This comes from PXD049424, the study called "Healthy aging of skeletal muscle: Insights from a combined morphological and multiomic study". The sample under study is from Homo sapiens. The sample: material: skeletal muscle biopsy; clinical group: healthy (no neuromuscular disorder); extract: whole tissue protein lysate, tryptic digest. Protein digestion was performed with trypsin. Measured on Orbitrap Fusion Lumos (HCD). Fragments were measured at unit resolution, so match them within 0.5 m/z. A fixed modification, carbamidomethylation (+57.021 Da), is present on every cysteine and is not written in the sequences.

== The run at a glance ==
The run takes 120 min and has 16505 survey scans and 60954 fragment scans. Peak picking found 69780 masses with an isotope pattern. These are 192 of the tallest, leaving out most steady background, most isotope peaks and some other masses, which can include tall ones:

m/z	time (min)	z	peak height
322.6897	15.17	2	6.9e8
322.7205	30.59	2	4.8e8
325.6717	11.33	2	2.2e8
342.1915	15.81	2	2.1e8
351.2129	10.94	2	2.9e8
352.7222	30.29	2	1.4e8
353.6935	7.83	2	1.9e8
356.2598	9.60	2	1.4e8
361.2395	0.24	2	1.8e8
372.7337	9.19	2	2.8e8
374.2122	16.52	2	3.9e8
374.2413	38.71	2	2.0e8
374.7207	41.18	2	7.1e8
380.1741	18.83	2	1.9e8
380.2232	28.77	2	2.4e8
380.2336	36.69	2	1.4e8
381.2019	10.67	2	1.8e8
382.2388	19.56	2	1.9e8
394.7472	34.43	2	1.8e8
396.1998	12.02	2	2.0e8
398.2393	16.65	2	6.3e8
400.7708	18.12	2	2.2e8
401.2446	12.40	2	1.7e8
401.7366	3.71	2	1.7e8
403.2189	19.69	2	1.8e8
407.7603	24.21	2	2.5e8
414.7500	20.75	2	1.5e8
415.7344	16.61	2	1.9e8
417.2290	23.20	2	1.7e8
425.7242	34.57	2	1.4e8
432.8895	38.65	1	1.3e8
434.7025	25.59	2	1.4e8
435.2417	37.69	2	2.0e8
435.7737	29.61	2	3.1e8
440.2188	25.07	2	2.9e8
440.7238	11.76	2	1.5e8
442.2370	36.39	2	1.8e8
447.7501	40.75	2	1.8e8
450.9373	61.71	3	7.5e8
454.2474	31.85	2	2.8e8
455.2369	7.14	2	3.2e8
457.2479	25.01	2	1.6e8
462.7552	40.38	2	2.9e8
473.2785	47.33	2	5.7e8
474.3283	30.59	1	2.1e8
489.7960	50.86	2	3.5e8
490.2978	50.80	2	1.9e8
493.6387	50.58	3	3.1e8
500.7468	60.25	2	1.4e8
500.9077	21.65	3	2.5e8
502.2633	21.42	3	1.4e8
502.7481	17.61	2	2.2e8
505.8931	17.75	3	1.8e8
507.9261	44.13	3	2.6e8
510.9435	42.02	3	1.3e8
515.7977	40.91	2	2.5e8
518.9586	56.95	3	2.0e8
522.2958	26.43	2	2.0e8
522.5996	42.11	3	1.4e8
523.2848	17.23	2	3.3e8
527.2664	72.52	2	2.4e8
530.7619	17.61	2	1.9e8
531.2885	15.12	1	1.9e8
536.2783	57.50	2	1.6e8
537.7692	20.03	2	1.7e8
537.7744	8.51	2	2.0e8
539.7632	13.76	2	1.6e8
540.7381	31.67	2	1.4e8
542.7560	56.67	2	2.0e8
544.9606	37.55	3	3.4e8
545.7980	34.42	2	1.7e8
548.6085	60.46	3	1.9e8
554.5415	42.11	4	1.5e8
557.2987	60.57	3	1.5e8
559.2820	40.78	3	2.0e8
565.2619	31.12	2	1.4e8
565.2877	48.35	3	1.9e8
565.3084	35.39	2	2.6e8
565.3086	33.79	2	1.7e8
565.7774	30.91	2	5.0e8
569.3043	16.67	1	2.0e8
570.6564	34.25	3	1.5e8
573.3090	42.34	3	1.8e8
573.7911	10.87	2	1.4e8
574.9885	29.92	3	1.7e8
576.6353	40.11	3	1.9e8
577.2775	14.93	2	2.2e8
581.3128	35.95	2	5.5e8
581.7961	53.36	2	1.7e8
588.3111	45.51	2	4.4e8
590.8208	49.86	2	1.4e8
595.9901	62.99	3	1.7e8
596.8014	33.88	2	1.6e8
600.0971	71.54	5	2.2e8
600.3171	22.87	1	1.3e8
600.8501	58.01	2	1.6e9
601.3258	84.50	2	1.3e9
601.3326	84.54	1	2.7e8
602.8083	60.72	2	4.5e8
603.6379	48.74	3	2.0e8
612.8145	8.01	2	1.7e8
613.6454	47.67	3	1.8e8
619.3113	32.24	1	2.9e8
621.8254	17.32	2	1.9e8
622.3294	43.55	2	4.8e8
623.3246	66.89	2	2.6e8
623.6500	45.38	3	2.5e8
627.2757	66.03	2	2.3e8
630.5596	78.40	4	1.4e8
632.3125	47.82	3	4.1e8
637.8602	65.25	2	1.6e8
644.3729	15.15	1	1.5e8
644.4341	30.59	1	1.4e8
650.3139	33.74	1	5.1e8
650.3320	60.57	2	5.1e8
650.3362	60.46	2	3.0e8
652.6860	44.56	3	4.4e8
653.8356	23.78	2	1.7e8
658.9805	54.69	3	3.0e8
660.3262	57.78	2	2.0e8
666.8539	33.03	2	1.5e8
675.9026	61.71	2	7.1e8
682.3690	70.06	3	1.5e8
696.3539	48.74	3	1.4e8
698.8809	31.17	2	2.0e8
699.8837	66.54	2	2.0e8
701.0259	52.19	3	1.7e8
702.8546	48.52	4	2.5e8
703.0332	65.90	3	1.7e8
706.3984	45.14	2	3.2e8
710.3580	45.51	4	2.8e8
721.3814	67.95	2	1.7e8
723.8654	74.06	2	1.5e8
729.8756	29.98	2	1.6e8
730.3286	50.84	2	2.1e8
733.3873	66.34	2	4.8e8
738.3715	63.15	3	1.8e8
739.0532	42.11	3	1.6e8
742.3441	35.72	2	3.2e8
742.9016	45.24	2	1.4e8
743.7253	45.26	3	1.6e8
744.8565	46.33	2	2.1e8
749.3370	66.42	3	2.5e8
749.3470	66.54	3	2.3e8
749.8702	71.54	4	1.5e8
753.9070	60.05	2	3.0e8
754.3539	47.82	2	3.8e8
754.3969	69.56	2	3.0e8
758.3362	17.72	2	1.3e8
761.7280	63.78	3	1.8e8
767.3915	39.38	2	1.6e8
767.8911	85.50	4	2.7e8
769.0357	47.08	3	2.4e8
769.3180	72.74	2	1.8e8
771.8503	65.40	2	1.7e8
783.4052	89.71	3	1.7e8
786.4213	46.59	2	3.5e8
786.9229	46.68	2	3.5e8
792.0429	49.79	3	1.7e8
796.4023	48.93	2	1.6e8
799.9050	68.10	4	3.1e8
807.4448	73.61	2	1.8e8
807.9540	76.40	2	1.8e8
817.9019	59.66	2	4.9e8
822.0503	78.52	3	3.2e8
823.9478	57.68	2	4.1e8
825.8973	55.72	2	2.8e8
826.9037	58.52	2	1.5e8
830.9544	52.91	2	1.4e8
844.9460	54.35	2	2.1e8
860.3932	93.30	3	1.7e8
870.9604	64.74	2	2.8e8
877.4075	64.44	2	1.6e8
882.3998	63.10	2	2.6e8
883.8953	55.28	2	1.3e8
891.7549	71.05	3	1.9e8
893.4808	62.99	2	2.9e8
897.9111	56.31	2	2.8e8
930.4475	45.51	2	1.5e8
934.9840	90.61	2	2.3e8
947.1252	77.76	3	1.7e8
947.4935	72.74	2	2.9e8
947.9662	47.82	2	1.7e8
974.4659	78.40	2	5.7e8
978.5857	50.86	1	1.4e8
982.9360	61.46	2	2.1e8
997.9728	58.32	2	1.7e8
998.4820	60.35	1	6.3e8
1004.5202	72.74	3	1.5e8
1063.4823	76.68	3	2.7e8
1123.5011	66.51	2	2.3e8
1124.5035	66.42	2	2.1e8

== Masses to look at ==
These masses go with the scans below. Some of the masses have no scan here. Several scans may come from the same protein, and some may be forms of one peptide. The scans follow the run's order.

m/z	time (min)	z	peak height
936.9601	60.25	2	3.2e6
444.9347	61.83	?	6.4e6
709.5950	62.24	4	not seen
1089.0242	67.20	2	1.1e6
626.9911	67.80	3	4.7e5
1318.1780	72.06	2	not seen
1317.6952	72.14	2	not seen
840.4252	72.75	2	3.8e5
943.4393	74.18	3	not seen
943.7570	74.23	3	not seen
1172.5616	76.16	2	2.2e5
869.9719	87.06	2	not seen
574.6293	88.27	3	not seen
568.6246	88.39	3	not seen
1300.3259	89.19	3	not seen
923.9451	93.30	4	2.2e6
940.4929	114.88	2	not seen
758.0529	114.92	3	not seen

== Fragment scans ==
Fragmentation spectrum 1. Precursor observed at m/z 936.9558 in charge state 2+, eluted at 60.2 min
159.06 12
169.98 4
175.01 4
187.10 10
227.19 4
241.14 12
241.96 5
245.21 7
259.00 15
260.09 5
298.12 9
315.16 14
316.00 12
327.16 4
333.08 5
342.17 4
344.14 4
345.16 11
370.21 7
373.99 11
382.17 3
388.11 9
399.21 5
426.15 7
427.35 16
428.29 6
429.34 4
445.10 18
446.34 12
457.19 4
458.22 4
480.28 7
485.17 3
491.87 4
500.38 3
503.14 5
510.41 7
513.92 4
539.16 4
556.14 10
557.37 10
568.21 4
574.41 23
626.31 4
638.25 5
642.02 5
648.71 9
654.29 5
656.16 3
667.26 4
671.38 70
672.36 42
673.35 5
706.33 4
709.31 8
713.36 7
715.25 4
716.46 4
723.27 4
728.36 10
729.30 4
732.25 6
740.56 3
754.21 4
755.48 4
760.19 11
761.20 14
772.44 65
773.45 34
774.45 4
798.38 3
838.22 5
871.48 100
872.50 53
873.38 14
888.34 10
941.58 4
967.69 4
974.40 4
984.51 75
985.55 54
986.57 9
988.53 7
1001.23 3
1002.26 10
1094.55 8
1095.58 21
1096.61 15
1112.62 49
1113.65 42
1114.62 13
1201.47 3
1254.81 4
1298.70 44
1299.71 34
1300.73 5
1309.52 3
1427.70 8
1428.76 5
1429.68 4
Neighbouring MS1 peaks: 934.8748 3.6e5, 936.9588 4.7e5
Potential peptides:
1. ADEEEWQIVTPQ[+0.9840]TGLR - 0.50
2. ADEEEWQIVTPQTGLR as its M+1 isotope - 0.45
The extra dalton could be deamidation or an isotope peak.
Protein: Titin (TTN, Q8WZ42)
Annotation, taking the likeliest candidate:
y9	985.55
y8	872.50
b11	1298.70
y10	1113.65
y7	773.45
y11	1299.71
y10-H2O	1095.58
b4	445.10
y8 isotope	873.38
y10 isotope	1114.62
y3	345.16
b6	760.19
b5-H2O	556.14
b7	888.34
b2	187.10
y9 isotope	986.57
b3-H2O	298.12
b12	1427.70
a6	732.25
y6-H2O	654.29
y11 isotope	1300.73
y3-H2O	327.16
y7-H2O	755.48
y7 isotope	774.45
y1	175.01
b10	1201.47

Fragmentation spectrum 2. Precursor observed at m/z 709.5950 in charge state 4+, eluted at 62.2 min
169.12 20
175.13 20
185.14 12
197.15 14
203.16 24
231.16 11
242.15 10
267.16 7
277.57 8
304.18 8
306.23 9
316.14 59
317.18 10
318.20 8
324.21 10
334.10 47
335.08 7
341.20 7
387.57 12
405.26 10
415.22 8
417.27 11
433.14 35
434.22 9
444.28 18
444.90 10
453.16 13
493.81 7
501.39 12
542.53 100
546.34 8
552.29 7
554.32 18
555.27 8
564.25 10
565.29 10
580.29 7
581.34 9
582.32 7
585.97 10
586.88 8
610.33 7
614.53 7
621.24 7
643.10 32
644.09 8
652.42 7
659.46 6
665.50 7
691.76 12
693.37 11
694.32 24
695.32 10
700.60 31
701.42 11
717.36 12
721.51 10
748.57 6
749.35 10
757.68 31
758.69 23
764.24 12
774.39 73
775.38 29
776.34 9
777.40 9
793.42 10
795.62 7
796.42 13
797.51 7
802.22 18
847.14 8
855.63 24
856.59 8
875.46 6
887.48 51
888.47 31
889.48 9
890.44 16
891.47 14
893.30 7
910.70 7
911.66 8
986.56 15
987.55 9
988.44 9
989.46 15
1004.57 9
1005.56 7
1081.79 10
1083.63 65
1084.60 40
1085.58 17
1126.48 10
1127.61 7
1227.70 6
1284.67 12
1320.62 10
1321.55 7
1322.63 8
Potential peptides:
1. DSMVIQWHEPVNN[+0.9840]GGSPVIGYHLER - 0.95
Protein: Titin (TTN, Q8WZ42)
Annotation:
y9 2+	542.53
y6	774.39
y9	1083.63
b3-H2O	316.14
y7	887.48
b3	334.10
y9 isotope	1084.60
b4	433.14
y12 2+	643.10
y7 isotope	888.47
y14 2+	757.68
y13 2+	700.60
y6 isotope	775.38
y16 2+	855.63
b2	203.16
y1	175.13
y4	554.32
y7 2+	444.28
y8	986.56
y5	717.36
b2-H2O	185.14
y12	1284.67
y3	417.27
y19 2+	1081.79
y10 2+	585.97
b9	1126.48
y8 isotope	987.55
b4 isotope	434.22
b4-H2O	415.22
y4 isotope	555.27
y2	304.18
b11	1322.63
b5	546.34
y11 2+	614.53
b9 isotope	1127.61
y8 2+	493.81
y11	1227.70
y14-H2O 2+	748.57

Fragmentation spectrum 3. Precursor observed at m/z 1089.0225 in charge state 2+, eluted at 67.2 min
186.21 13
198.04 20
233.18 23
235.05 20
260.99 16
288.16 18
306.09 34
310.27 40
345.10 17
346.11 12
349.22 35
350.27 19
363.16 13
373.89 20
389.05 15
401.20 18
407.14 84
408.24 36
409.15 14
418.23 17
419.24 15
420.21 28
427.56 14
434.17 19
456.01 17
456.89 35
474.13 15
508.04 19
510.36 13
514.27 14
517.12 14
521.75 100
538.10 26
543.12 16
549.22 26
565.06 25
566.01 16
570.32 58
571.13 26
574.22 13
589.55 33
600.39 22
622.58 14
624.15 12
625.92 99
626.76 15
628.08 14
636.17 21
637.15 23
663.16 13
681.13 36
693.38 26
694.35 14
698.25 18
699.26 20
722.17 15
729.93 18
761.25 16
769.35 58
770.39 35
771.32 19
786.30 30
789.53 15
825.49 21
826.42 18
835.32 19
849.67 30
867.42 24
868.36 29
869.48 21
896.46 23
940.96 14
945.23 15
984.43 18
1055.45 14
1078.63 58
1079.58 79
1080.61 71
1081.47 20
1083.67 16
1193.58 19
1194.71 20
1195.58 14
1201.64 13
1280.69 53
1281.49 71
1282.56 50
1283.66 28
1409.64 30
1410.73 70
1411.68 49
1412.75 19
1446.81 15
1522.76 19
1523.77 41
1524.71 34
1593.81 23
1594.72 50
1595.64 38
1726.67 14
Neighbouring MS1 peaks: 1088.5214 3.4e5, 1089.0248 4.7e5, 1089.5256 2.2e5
Potential peptides:
1. YGQSFALESDPIVAQ[+0.9840]YPYK - 0.50
2. YGQSFALESDPIVAQYPYK as its M+1 isotope - 0.10
The extra dalton could be deamidation or an isotope peak.
Protein: Titin (TTN, Q8WZ42), if the peptide is right
Annotation, taking the likeliest candidate:
y3	407.14
y9	1079.58
y11	1281.49
y12	1410.73
y4	570.32
y11 isotope	1282.56
y14	1594.72
y12 isotope	1411.68
y13	1523.77
y2	310.27
y14 isotope	1595.64
y6	770.39
b3	349.22
y13 isotope	1524.71
a8	868.36
y4 isotope	571.13
b8	896.46
y7	869.48
y10	1194.71
y5	699.26
y6 isotope	771.32
b4-H2O	418.23

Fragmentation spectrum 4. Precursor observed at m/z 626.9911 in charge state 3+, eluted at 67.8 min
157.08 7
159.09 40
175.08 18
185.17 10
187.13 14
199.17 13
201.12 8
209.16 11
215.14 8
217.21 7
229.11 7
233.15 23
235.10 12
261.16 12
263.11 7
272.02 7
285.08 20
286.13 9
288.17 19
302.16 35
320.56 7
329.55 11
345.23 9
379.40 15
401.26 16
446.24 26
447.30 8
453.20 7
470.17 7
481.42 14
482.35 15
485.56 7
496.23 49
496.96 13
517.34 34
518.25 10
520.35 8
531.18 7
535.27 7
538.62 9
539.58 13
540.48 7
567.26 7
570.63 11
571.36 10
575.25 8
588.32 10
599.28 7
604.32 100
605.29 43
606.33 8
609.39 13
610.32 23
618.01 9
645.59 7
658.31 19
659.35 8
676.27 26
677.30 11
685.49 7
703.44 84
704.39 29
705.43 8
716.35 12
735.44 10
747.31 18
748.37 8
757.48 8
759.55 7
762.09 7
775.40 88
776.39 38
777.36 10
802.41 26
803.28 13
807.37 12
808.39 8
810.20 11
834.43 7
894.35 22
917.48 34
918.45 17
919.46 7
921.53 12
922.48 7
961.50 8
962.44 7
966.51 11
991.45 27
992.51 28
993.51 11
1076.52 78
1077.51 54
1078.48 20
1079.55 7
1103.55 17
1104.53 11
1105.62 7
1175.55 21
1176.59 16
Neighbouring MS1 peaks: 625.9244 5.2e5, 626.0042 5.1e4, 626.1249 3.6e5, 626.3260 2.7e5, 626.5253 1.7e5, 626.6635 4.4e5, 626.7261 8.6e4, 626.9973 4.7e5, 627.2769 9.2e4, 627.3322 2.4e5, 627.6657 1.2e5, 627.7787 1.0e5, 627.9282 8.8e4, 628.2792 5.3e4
Potential peptides:
1. RDTTTTVWDVVSATVAR as its M+1 isotope - 0.85
Protein: Titin (TTN, Q8WZ42)
Annotation:
y6	604.32
b7	775.40
y7	703.44
b9	1076.52
b9 isotope	1077.51
y6 isotope	605.29
Imm-W	159.09
b7 isotope	776.39
y9	917.48
y5	517.34
y7 isotope	704.39
b6	676.27
y8	802.41
y4	446.24
b10	1175.55
b5 2+	288.17
b6-H2O	658.31
y1	175.08
y9 isotope	918.45
y10	1103.55
b10 isotope	1176.59
b3 2+	187.13
b8 2+	481.42
y8 isotope	803.28
b6 isotope	677.30
y10 isotope	1104.53
b10 2+	588.32
y5 isotope	518.25
y3	345.23
b6-H2O isotope	659.35
y4 isotope	447.30
b8	961.50
b5	575.25
y1-H2O	157.08
y2-NH3	229.11
b2	272.02

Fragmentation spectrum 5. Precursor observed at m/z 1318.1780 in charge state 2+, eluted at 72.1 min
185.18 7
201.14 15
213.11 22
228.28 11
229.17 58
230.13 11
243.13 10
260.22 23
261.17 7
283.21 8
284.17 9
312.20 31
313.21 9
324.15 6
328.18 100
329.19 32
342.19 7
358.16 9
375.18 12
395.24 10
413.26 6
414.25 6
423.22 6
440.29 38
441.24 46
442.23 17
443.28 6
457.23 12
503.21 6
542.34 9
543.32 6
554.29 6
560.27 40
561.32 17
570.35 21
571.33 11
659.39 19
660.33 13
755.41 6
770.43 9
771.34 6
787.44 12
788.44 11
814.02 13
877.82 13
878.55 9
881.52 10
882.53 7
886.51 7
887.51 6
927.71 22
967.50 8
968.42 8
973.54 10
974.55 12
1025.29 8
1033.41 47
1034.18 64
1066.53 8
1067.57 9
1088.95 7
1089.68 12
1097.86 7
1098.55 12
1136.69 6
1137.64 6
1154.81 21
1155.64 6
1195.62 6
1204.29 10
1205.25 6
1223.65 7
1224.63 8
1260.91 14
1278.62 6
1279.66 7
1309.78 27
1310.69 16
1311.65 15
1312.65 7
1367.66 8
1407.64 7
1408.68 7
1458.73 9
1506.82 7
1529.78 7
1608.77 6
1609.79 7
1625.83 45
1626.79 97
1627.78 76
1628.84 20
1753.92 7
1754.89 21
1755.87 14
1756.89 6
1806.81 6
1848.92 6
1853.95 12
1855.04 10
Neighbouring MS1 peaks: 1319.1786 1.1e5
Potential peptides:
1. DLVIEPDVKPAFSSYSVQ[+0.9840]VGQDLK - 0.80
2. DLVIEPDVKPAFSSYSVQVGQ[+0.9840]DLK - 0.10
The fragments leave the site open.
Protein: Titin (TTN, Q8WZ42)
Annotation, taking the likeliest candidate:
b3	328.18
y15	1626.79
y15 isotope	1627.78
b2	229.17
y19 2+	1033.41
b4	441.24
y5	560.27
y2	260.22
y17 2+	927.71
y21 2+	1154.81
b5	570.35
y16	1754.89
y6	659.39
y5 isotope	561.32
b4 isotope	442.23
a2	201.14
y12	1311.65
y23 2+	1260.91
y16 isotope	1755.87
y15 2+	814.02
y9	974.55
y3	375.18
y17	1853.95
y7	788.44
y22 2+	1204.29
y2-NH3	243.13
y17 isotope	1855.04
b8	881.52
y13	1458.73
a5 or y5-H2O	542.34
y7-H2O	770.43
y3-NH3	358.16
y11	1224.63
y15-NH3	1609.79
y14	1529.78
y12 isotope	1312.65
b8 isotope	882.53
b4-H2O	423.22
y15-H2O	1608.77
y4	503.21
y8	887.51
a4	413.26

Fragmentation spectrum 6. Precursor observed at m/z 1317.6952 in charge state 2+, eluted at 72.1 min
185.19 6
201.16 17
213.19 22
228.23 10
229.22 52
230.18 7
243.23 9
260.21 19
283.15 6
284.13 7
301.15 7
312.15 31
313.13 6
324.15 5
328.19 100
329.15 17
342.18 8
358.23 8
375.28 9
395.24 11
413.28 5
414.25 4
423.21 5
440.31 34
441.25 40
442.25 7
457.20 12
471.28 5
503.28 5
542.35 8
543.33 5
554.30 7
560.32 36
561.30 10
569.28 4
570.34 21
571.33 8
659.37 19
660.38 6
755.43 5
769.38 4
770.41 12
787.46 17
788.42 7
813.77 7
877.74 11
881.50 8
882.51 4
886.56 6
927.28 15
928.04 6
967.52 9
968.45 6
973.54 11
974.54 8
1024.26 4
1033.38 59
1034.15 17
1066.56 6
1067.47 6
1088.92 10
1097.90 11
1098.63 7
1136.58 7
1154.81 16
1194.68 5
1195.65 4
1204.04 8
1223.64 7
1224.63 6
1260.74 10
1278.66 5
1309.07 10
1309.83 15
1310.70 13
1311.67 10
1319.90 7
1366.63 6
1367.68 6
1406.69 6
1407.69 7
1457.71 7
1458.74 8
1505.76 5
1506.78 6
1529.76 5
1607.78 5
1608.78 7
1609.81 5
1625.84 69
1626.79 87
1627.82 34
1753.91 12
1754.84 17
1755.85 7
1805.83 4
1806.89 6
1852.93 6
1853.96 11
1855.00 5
Potential peptides:
1. DLVIEPDVKPAFSSYSVQVGQDLK - 0.90
Protein: Titin (TTN, Q8WZ42)
Annotation:
b3	328.19
y15	1625.84
y19 2+	1033.38
b2	229.22
b4	441.25
y5	560.32
b5	570.34
y2	260.21
y6	659.37
y7	787.46
a2	201.16
y17 2+	927.28
y12	1310.70
y16	1753.91
y7-NH3	770.41
y20 2+	1097.90
y16 2+	877.74
y9	973.54
y5 isotope	561.30
y12 isotope	1311.67
y2-NH3	243.23
y3	375.28
y9 isotope	974.54
a5 or y5-H2O	542.35
y13 isotope	1458.74
b8	881.50
y3-NH3	358.23
b5 isotope	571.33
y7 isotope	788.42
y15-NH3	1608.78
y11	1223.64
b4 isotope	442.25
y13	1457.71
y10	1136.58
y11 isotope	1224.63
y17	1852.93
y8	886.56
y6 isotope	660.38
a4	413.28
y15-NH3 isotope	1609.81
y4	503.28
y15-H2O	1607.78
b4-H2O	423.21
b8 isotope	882.51
y7-H2O	769.38

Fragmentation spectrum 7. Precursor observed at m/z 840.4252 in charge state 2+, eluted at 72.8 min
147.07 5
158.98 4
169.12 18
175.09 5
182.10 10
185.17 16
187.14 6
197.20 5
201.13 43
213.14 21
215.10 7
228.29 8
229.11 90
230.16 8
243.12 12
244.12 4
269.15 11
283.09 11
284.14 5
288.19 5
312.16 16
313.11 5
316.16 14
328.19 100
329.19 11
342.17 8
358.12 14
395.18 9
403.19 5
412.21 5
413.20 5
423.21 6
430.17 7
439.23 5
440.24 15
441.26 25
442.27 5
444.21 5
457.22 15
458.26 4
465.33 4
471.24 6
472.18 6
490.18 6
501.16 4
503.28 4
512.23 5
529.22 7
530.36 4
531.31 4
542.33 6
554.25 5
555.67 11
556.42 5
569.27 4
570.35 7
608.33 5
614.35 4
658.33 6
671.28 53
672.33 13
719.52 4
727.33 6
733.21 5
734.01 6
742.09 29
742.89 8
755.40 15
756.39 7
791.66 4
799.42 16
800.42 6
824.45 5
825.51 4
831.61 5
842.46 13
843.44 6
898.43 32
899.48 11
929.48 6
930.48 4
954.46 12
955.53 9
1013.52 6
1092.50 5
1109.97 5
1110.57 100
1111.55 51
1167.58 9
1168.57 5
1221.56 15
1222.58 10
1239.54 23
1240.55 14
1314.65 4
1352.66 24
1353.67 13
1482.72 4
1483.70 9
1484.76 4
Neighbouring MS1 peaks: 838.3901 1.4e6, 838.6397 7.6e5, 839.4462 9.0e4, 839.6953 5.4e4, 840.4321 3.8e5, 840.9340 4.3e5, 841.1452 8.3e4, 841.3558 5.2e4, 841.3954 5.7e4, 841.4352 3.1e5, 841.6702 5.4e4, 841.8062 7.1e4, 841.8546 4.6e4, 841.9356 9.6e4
Compared with scan 6, this peptide measures about 954.54 Da lighter. Recurring here: scan 6's b2, b3, b4 and b5. Moved by the same mass: scan 6's y10 to 182.10 (y1 here), y11 to 269.15 (y2 here), y13 to 503.28 (y4 here), y15 to 671.28 (y6 here), y16 to 799.42 (y7 here).
Potential peptides:
1. DLVIEPDVKPAFSSY - 0.99
Protein: Titin (TTN, Q8WZ42)
Annotation:
b3	328.19
y10	1110.57
b2	229.11
y6	671.28
y10 isotope	1111.55
a2	201.13
y8	898.43
b4	441.26
y12	1352.66
y11	1239.54
y7	799.42
y11-H2O	1221.56
y11 isotope	1240.55
y6 isotope	672.33
y12 isotope	1353.67
y8 isotope	899.48
y2	269.15
y1	182.10
b5	570.35
y7 isotope	800.42
b4-H2O	423.21
y9	1013.52
a5	542.33
y10-H2O	1092.50
a4	413.20
b4 isotope	442.27
y4	503.28

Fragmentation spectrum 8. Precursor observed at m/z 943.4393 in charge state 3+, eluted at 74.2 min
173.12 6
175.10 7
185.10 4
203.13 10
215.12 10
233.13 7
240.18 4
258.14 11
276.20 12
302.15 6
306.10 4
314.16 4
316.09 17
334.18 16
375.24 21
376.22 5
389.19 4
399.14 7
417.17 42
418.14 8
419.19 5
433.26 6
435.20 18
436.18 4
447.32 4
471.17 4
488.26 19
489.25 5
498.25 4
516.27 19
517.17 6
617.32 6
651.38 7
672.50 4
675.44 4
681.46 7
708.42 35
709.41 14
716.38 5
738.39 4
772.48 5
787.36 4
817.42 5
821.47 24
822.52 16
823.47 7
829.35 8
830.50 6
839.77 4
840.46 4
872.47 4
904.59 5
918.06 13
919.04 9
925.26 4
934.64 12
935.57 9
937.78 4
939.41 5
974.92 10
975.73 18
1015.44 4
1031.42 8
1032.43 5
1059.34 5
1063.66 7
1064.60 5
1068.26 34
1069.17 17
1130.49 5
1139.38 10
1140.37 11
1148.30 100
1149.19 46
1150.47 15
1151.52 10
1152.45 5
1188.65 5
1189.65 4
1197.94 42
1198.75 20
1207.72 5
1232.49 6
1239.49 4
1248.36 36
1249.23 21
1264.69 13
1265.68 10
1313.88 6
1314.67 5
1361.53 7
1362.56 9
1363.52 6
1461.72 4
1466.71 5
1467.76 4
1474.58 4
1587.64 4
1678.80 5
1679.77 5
Potential peptides:
1. DSMTVCWNRPDSDGGSEIIGYIVEK - 0.90
Protein: Titin (TTN, Q8WZ42)
Annotation:
y20 2+	1148.30
y21 2+	1197.94
b4-H2O	417.17
y22 2+	1248.36
y6	708.42
y19 2+	1068.26
y7	821.47
y3	375.24
b5-H2O	516.27
y4	488.26
b4	435.20
b3-H2O	316.09
b3	334.18
y7 isotope	822.52
b9	1150.47
y6 isotope	709.41
y12	1264.69
y17 2+	918.06
y8	934.64
y2	276.20
y2-H2O	258.14
b9 isotope	1151.52
y18 2+	974.92
b2	203.13
y12 isotope	1265.68
b11	1362.56
y8 isotope	935.57
b4-H2O isotope	418.14
y5	651.38
a2	175.10
y9	1063.66
b11 isotope	1363.52
y23 2+	1313.88
b5-H2O isotope	517.17
y3 isotope	376.22
y4 isotope	489.25
y9 isotope	1064.60
y11	1207.72
y14	1466.71
b2-H2O	185.10
y14 isotope	1467.76
b4 isotope	436.18
a3	306.10

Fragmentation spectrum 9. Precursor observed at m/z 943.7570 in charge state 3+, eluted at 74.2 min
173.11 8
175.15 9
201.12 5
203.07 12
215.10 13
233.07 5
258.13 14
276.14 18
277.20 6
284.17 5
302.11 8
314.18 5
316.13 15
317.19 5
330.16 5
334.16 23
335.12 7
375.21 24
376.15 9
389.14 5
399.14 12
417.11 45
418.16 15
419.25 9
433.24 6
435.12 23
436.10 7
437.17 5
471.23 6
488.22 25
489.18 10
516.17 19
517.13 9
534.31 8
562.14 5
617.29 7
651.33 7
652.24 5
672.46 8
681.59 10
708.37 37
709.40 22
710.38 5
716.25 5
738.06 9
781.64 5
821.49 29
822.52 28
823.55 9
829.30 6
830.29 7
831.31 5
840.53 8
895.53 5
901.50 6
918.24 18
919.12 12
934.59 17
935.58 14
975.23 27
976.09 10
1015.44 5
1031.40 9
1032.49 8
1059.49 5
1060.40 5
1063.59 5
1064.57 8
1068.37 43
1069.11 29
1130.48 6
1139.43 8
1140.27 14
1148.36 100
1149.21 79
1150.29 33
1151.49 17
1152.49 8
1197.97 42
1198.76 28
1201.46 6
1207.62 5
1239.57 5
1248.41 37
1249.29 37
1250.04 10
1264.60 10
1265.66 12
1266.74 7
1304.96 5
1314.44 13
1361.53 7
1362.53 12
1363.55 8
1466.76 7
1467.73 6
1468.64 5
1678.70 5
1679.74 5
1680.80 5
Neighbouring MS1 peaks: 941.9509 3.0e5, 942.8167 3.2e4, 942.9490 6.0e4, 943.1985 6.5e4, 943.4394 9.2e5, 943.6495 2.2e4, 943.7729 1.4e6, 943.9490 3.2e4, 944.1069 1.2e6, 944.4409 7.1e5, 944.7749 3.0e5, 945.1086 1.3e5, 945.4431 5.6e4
Against scan 8, the neutral mass is about 0.95 Da heavier. The peaks in common include that scan's y9, y11, y12, y14, y17 2+, y19 2+, y20 2+ and y21 2+.
Potential peptides:
1. DSMTVCWN[+0.9840]RPDSDGGSEIIGYIVEK - 0.60
Protein: Titin (TTN, Q8WZ42), if the peptide is right
Annotation:
y20 2+	1148.36
b4-H2O	417.11
y19 2+	1068.37
y21 2+	1197.97
b10 or y22 2+	1248.41
y6	708.37
y7	821.49
y4	488.22
y3	375.21
b3	334.16
b4	435.12
b5-H2O	516.17
y17 2+	918.24
y2	276.14
y8	934.59
b4-H2O isotope	418.16
b3-H2O	316.13
y2-H2O	258.13
y23 2+	1314.44
b2	203.07
y12	1264.60
y4 isotope	489.18
b5-H2O isotope	517.13
a2	175.15
y3 isotope	376.15
b5	534.31
y14	1466.76
y5	651.33
b4 isotope	436.10
y14 isotope	1467.73
y4-NH3	471.23
y19-H2O 2+	1059.49
y9	1063.59
y22-H2O 2+	1239.57
y16	1678.70
y11	1207.62

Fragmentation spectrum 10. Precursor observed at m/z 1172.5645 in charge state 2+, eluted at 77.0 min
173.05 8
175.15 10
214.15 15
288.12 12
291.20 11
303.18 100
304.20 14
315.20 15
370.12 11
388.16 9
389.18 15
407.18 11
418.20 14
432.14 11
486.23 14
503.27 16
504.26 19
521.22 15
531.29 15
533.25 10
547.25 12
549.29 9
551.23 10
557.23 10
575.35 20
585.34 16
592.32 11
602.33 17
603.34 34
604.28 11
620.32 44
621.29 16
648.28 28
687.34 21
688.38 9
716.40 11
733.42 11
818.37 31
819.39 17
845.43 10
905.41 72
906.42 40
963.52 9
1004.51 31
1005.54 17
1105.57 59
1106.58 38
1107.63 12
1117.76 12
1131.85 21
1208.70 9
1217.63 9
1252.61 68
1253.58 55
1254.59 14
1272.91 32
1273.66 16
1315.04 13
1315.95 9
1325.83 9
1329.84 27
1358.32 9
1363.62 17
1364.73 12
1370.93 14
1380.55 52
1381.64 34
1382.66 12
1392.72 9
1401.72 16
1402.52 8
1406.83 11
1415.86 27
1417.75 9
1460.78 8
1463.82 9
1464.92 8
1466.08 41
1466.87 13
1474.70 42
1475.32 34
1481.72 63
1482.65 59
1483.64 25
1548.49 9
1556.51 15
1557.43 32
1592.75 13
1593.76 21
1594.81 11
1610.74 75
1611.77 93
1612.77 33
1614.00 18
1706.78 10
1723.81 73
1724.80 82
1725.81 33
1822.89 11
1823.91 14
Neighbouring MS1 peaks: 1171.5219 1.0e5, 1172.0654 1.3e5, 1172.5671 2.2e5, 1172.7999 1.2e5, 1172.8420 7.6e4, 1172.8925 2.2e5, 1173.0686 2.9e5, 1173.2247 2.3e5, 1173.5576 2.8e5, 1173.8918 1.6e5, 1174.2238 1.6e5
Potential peptides:
1. ASFTNVIETQ[+0.9840]FTVSGLTEDQR - 0.65
2. ASFTNVIETQFTVSGLTEDQR as its M+1 isotope - 0.25
The extra dalton could be deamidation or an isotope peak.
Protein: Titin (TTN, Q8WZ42)
Annotation, taking the likeliest candidate:
y2	303.18
y14	1611.77
y15	1724.80
y8	905.41
y11	1252.61
y13	1482.65
y10	1105.57
y11 isotope	1253.58
b6	620.32
y8 isotope	906.42
y10 isotope	1106.58
b6-NH3	603.34
y12	1381.64
y15 isotope	1725.81
y14 isotope	1612.77
y7	818.37
y9	1004.51
y5	648.28
y13 isotope	1483.64
y14-H2O	1593.76
b5-NH3	504.26
y12-H2O	1363.62
y9 isotope	1005.54
y7 isotope	819.39
b6-H2O	602.33
b6 isotope	621.29
b5-H2O	503.27
b5	521.22
b4-H2O	389.18
y3	418.20
y16	1823.91
b3-H2O	288.12
y12 isotope	1382.66
y4	547.25
y12-H2O isotope	1364.73
y14-H2O isotope	1594.81
b7-NH3	716.40
b6-NH3 isotope	604.28
a6	592.32
b7	733.42
b4	407.18
y15-H2O	1706.78
y1	175.15
b8-NH3	845.43
b9	963.52

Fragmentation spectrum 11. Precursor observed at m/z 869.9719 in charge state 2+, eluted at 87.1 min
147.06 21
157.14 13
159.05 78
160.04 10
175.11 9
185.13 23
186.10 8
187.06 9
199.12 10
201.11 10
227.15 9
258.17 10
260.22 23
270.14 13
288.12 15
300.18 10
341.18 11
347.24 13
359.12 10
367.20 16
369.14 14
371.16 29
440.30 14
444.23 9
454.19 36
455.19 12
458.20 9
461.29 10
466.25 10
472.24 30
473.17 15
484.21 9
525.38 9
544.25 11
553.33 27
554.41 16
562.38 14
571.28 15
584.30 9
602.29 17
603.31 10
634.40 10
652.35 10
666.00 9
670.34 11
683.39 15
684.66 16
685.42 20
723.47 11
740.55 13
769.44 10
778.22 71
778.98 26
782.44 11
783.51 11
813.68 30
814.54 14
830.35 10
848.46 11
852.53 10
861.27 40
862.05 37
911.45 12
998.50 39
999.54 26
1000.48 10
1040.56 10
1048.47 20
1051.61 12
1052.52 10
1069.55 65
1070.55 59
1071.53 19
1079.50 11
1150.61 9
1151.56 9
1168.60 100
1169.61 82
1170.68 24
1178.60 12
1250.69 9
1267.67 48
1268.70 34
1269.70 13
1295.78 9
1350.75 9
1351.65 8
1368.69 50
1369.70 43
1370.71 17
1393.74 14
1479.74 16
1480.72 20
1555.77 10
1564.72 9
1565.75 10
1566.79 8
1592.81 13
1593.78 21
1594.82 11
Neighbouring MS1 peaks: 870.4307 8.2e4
Potential peptides: unidentified

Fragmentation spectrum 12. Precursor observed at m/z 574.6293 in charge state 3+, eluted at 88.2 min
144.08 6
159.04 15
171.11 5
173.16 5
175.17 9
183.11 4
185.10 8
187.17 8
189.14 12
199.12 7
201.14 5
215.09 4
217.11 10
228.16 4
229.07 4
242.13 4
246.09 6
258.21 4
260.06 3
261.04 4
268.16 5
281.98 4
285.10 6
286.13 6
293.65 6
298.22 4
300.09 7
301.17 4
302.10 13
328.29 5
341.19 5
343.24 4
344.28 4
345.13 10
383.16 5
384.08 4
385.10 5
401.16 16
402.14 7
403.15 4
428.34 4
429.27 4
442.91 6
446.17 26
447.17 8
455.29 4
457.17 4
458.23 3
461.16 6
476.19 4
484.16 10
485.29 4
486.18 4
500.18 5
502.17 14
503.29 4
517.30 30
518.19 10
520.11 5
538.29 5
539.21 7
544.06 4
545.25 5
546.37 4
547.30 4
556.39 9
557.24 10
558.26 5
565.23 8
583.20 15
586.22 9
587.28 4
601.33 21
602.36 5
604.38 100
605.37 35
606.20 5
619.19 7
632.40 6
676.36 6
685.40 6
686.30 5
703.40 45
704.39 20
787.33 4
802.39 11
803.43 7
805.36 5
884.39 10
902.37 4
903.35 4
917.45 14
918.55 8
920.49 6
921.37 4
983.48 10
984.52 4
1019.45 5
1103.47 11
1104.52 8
Potential peptides:
1. DTTTTVWDVVSATVAR - 0.99
Protein: Titin (TTN, Q8WZ42)
Annotation:
y6	604.38
y7	703.40
y6 isotope	605.37
y5	517.30
y4	446.17
b6-H2O	601.33
y7 isotope	704.39
b4-H2O	401.16
Imm-W	159.04
b5-H2O	502.17
y9	917.45
a2	189.14
y8	802.39
y10	1103.47
y3	345.13
y5 isotope	518.19
b2	217.11
y6-H2O	586.22
y1	175.17
y9 isotope	918.55
y4 isotope	447.17
y10 isotope	1104.52
b6	619.19
b3-H2O	300.09
y2	246.09
y7-H2O	685.40
b9	1019.45
b6-H2O isotope	602.36
b5	520.11
b7	805.36
b5-H2O isotope	503.29
b8-H2O	902.37
y2-NH3	229.07
b7-H2O	787.33

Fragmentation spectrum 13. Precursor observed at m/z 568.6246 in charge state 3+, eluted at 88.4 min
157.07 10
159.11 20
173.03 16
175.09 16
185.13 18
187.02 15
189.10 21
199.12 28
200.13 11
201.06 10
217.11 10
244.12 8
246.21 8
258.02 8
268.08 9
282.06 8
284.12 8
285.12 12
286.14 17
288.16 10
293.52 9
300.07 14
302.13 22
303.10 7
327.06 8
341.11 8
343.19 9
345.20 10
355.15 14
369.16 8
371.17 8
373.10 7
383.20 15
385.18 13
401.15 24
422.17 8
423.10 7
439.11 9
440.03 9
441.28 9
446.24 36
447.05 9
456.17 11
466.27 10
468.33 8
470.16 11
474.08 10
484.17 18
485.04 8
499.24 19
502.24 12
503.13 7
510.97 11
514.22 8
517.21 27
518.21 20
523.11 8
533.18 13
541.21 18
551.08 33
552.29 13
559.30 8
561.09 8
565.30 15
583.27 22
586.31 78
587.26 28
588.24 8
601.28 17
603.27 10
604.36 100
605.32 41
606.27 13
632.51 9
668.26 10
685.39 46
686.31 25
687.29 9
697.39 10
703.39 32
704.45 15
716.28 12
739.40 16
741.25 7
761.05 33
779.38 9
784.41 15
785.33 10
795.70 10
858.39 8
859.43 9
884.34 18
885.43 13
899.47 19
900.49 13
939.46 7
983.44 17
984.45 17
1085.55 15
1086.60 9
Potential peptides:
1. DTT[-18.0106]TTVWDVVSATVAR - 0.35
2. DTTT[-18.0106]TVWDVVSATVAR - 0.20
3. D[-18.0106]TTTTVWDVVSATVAR - 0.15
4. DT[-18.0106]TTTVWDVVSATVAR - 0.10
The fragments leave the site open.
Protein: Titin (TTN, Q8WZ42), if the peptide is right
Annotation, taking the likeliest candidate:
y6	604.36
y6-H2O	586.31
y7-H2O	685.39
y6 isotope	605.32
y4	446.24
b10 2+	551.08
y7	703.39
y5	517.21
y7-H2O isotope	686.31
b4	401.15
b6-H2O	583.27
a2	189.10
Imm-W	159.11
y5-H2O	499.24
b8-H2O	884.34
b5-H2O	484.17
b9-H2O	983.44
b6	601.28
y1	175.09
y7 isotope	704.45
b3	300.07
b8-H2O isotope	885.43
b5	502.24
b2	217.11
y1-H2O	157.07
y3	345.20
y4 isotope	447.05
b3-H2O	282.06
b5-H2O isotope	485.04
y2	246.21
a4	373.10

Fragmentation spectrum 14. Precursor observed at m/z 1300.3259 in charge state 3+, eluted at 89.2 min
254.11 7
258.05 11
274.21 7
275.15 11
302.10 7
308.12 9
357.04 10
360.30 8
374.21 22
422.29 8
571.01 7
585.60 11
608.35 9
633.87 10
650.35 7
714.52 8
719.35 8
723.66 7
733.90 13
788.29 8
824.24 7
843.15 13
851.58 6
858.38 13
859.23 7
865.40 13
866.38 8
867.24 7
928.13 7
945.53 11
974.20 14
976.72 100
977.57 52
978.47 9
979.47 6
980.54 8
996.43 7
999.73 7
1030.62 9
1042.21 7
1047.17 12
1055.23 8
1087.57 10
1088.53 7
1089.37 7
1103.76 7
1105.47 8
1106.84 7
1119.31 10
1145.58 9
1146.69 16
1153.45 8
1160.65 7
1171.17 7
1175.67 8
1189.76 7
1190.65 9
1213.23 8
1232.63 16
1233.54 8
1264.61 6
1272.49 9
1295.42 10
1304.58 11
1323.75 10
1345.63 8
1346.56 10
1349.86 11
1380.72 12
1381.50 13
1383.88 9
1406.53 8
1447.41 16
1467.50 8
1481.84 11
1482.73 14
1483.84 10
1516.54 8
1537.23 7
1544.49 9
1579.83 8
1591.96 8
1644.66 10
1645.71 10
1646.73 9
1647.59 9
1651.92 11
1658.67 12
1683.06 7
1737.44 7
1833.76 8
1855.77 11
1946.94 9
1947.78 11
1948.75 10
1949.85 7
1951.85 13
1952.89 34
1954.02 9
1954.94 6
Potential peptides:
1. GPVKFDDVSAESITLSWNPPLYTGGCQITNYIVQK as its M+1 isotope - 0.95
Protein: Titin (TTN, Q8WZ42)
Annotation:
y17 2+	976.72
y3	374.21
b12	1232.63
b18 2+	974.20
y17	1951.85
b8	858.38
y7	865.40
y12	1380.72
y2-NH3	258.05
y2	275.15
b9	945.53
b18 isotope	1947.78
y13	1481.84
y14 isotope	1645.71
y14	1644.66
y10 2+	633.87
y11	1323.75
b18	1946.94
b11	1145.58
b13	1345.63
y7 isotope	866.38
b12 isotope	1233.54
b3	254.11
y5	650.35
y9	1106.84
b16 2+	824.24
y16 2+	928.13
b8 isotope	859.23

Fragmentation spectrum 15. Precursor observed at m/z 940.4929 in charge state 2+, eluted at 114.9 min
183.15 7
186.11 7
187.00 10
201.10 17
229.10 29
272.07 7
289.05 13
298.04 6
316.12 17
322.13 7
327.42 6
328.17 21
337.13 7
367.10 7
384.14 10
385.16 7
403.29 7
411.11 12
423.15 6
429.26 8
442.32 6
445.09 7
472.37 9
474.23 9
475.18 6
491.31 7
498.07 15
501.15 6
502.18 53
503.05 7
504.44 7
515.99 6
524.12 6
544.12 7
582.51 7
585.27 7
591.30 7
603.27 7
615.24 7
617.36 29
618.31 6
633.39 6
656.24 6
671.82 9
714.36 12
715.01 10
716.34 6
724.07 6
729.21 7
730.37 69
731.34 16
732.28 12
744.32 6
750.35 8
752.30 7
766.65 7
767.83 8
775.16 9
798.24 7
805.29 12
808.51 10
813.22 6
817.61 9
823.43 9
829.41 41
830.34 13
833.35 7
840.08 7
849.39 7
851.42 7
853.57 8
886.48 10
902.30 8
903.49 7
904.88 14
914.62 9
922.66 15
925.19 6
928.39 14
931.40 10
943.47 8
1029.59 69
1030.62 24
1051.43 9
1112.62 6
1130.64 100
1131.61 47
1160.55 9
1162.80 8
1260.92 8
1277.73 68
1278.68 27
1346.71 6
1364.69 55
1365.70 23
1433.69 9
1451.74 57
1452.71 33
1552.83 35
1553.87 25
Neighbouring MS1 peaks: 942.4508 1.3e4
Potential peptides:
1. IDVTSSFTSLVLDNVNR - 0.99
Protein: Titin (TTN, Q8WZ42)
Annotation:
y10	1130.64
y6	730.37
y9	1029.59
y11	1277.73
y13	1451.74
y12	1364.69
y4	502.18
y10 isotope	1131.61
y7	829.41
y14	1552.83
y13 isotope	1452.71
y5	617.36
b2	229.10
y11 isotope	1278.68
y14 isotope	1553.87
y9 isotope	1030.62
y12 isotope	1365.70
b3	328.17
a2	201.10
y6 isotope	731.34
y2	289.05
y7 isotope	830.34
b4-H2O	411.11
precursor-H2O 2+	931.40
y15-H2O 2+	817.61
a8	823.43
b10	1051.43
y13-H2O	1433.69
b7	750.35
b4	429.26
y4 isotope	503.05
b8	851.42
b8-H2O	833.35
b6-H2O	585.27
y2-NH3	272.07
b6	603.27
y10-H2O	1112.62
y12-H2O	1346.71
y5 isotope	618.31

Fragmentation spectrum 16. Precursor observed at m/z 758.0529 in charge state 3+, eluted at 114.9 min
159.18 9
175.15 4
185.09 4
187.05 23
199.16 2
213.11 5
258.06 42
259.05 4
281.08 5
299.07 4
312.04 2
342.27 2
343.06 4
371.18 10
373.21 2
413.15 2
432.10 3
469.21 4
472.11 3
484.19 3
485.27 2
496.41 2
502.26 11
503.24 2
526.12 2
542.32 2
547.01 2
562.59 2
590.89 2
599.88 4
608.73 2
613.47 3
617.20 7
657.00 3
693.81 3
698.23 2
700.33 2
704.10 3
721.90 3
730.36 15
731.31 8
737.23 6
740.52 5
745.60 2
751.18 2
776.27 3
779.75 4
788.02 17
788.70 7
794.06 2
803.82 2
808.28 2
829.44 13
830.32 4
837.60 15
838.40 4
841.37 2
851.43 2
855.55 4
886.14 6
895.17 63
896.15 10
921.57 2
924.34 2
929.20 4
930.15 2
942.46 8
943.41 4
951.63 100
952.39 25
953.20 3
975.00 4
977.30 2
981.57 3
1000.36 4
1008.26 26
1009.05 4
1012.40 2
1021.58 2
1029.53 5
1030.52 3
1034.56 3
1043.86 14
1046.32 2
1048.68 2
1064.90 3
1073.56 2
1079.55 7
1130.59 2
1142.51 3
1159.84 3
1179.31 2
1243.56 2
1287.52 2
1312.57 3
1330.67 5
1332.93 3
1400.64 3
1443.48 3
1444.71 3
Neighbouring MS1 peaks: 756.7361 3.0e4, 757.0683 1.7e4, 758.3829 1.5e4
Potential peptides: unidentified

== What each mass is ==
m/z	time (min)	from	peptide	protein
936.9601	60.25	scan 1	ADEEEWQIVTPQ[+0.9840]TGLR (uncertain)	TTN
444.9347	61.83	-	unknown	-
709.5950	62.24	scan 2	DSMVIQWHEPVNN[+0.9840]GGSPVIGYHLER	TTN
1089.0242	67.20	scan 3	YGQSFALESDPIVAQ[+0.9840]YPYK (uncertain)	TTN, if the peptide is right
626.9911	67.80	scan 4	RDTTTTVWDVVSATVAR as its M+1 isotope	TTN
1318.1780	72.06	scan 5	DLVIEPDVKPAFSSYSVQ[+0.9840]VGQDLK (site uncertain)	TTN
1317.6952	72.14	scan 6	DLVIEPDVKPAFSSYSVQVGQDLK	TTN
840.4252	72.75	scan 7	DLVIEPDVKPAFSSY	TTN
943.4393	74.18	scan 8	DSMTVCWNRPDSDGGSEIIGYIVEK	TTN
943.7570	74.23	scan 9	DSMTVCWN[+0.9840]RPDSDGGSEIIGYIVEK (uncertain)	TTN, if the peptide is right
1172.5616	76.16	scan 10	ASFTNVIETQ[+0.9840]FTVSGLTEDQR (uncertain)	TTN
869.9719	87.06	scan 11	unknown	-
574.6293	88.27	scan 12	DTTTTVWDVVSATVAR	TTN
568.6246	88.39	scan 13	DTT[-18.0106]TTVWDVVSATVAR (only a guess)	TTN, if the peptide is right
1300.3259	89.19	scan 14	GPVKFDDVSAESITLSWNPPLYTGGCQITNYIVQK as its M+1 isotope	TTN
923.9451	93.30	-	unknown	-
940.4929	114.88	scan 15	IDVTSSFTSLVLDNVNR	TTN
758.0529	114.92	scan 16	unknown	-

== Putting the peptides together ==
- Scans 1, 2, 4, 5, 6, 7, 8, 10, 12, 14 and 15: 10 peptides of Titin (TTN, Q8WZ42). These scans cover residues 23916-23932, 24152-24175, 24255-24306, 24364-24388, 24497-24517, 24760-24784 and 24888-24903 of its 34350 residues. Scans 3, 9 and 13 may belong here too.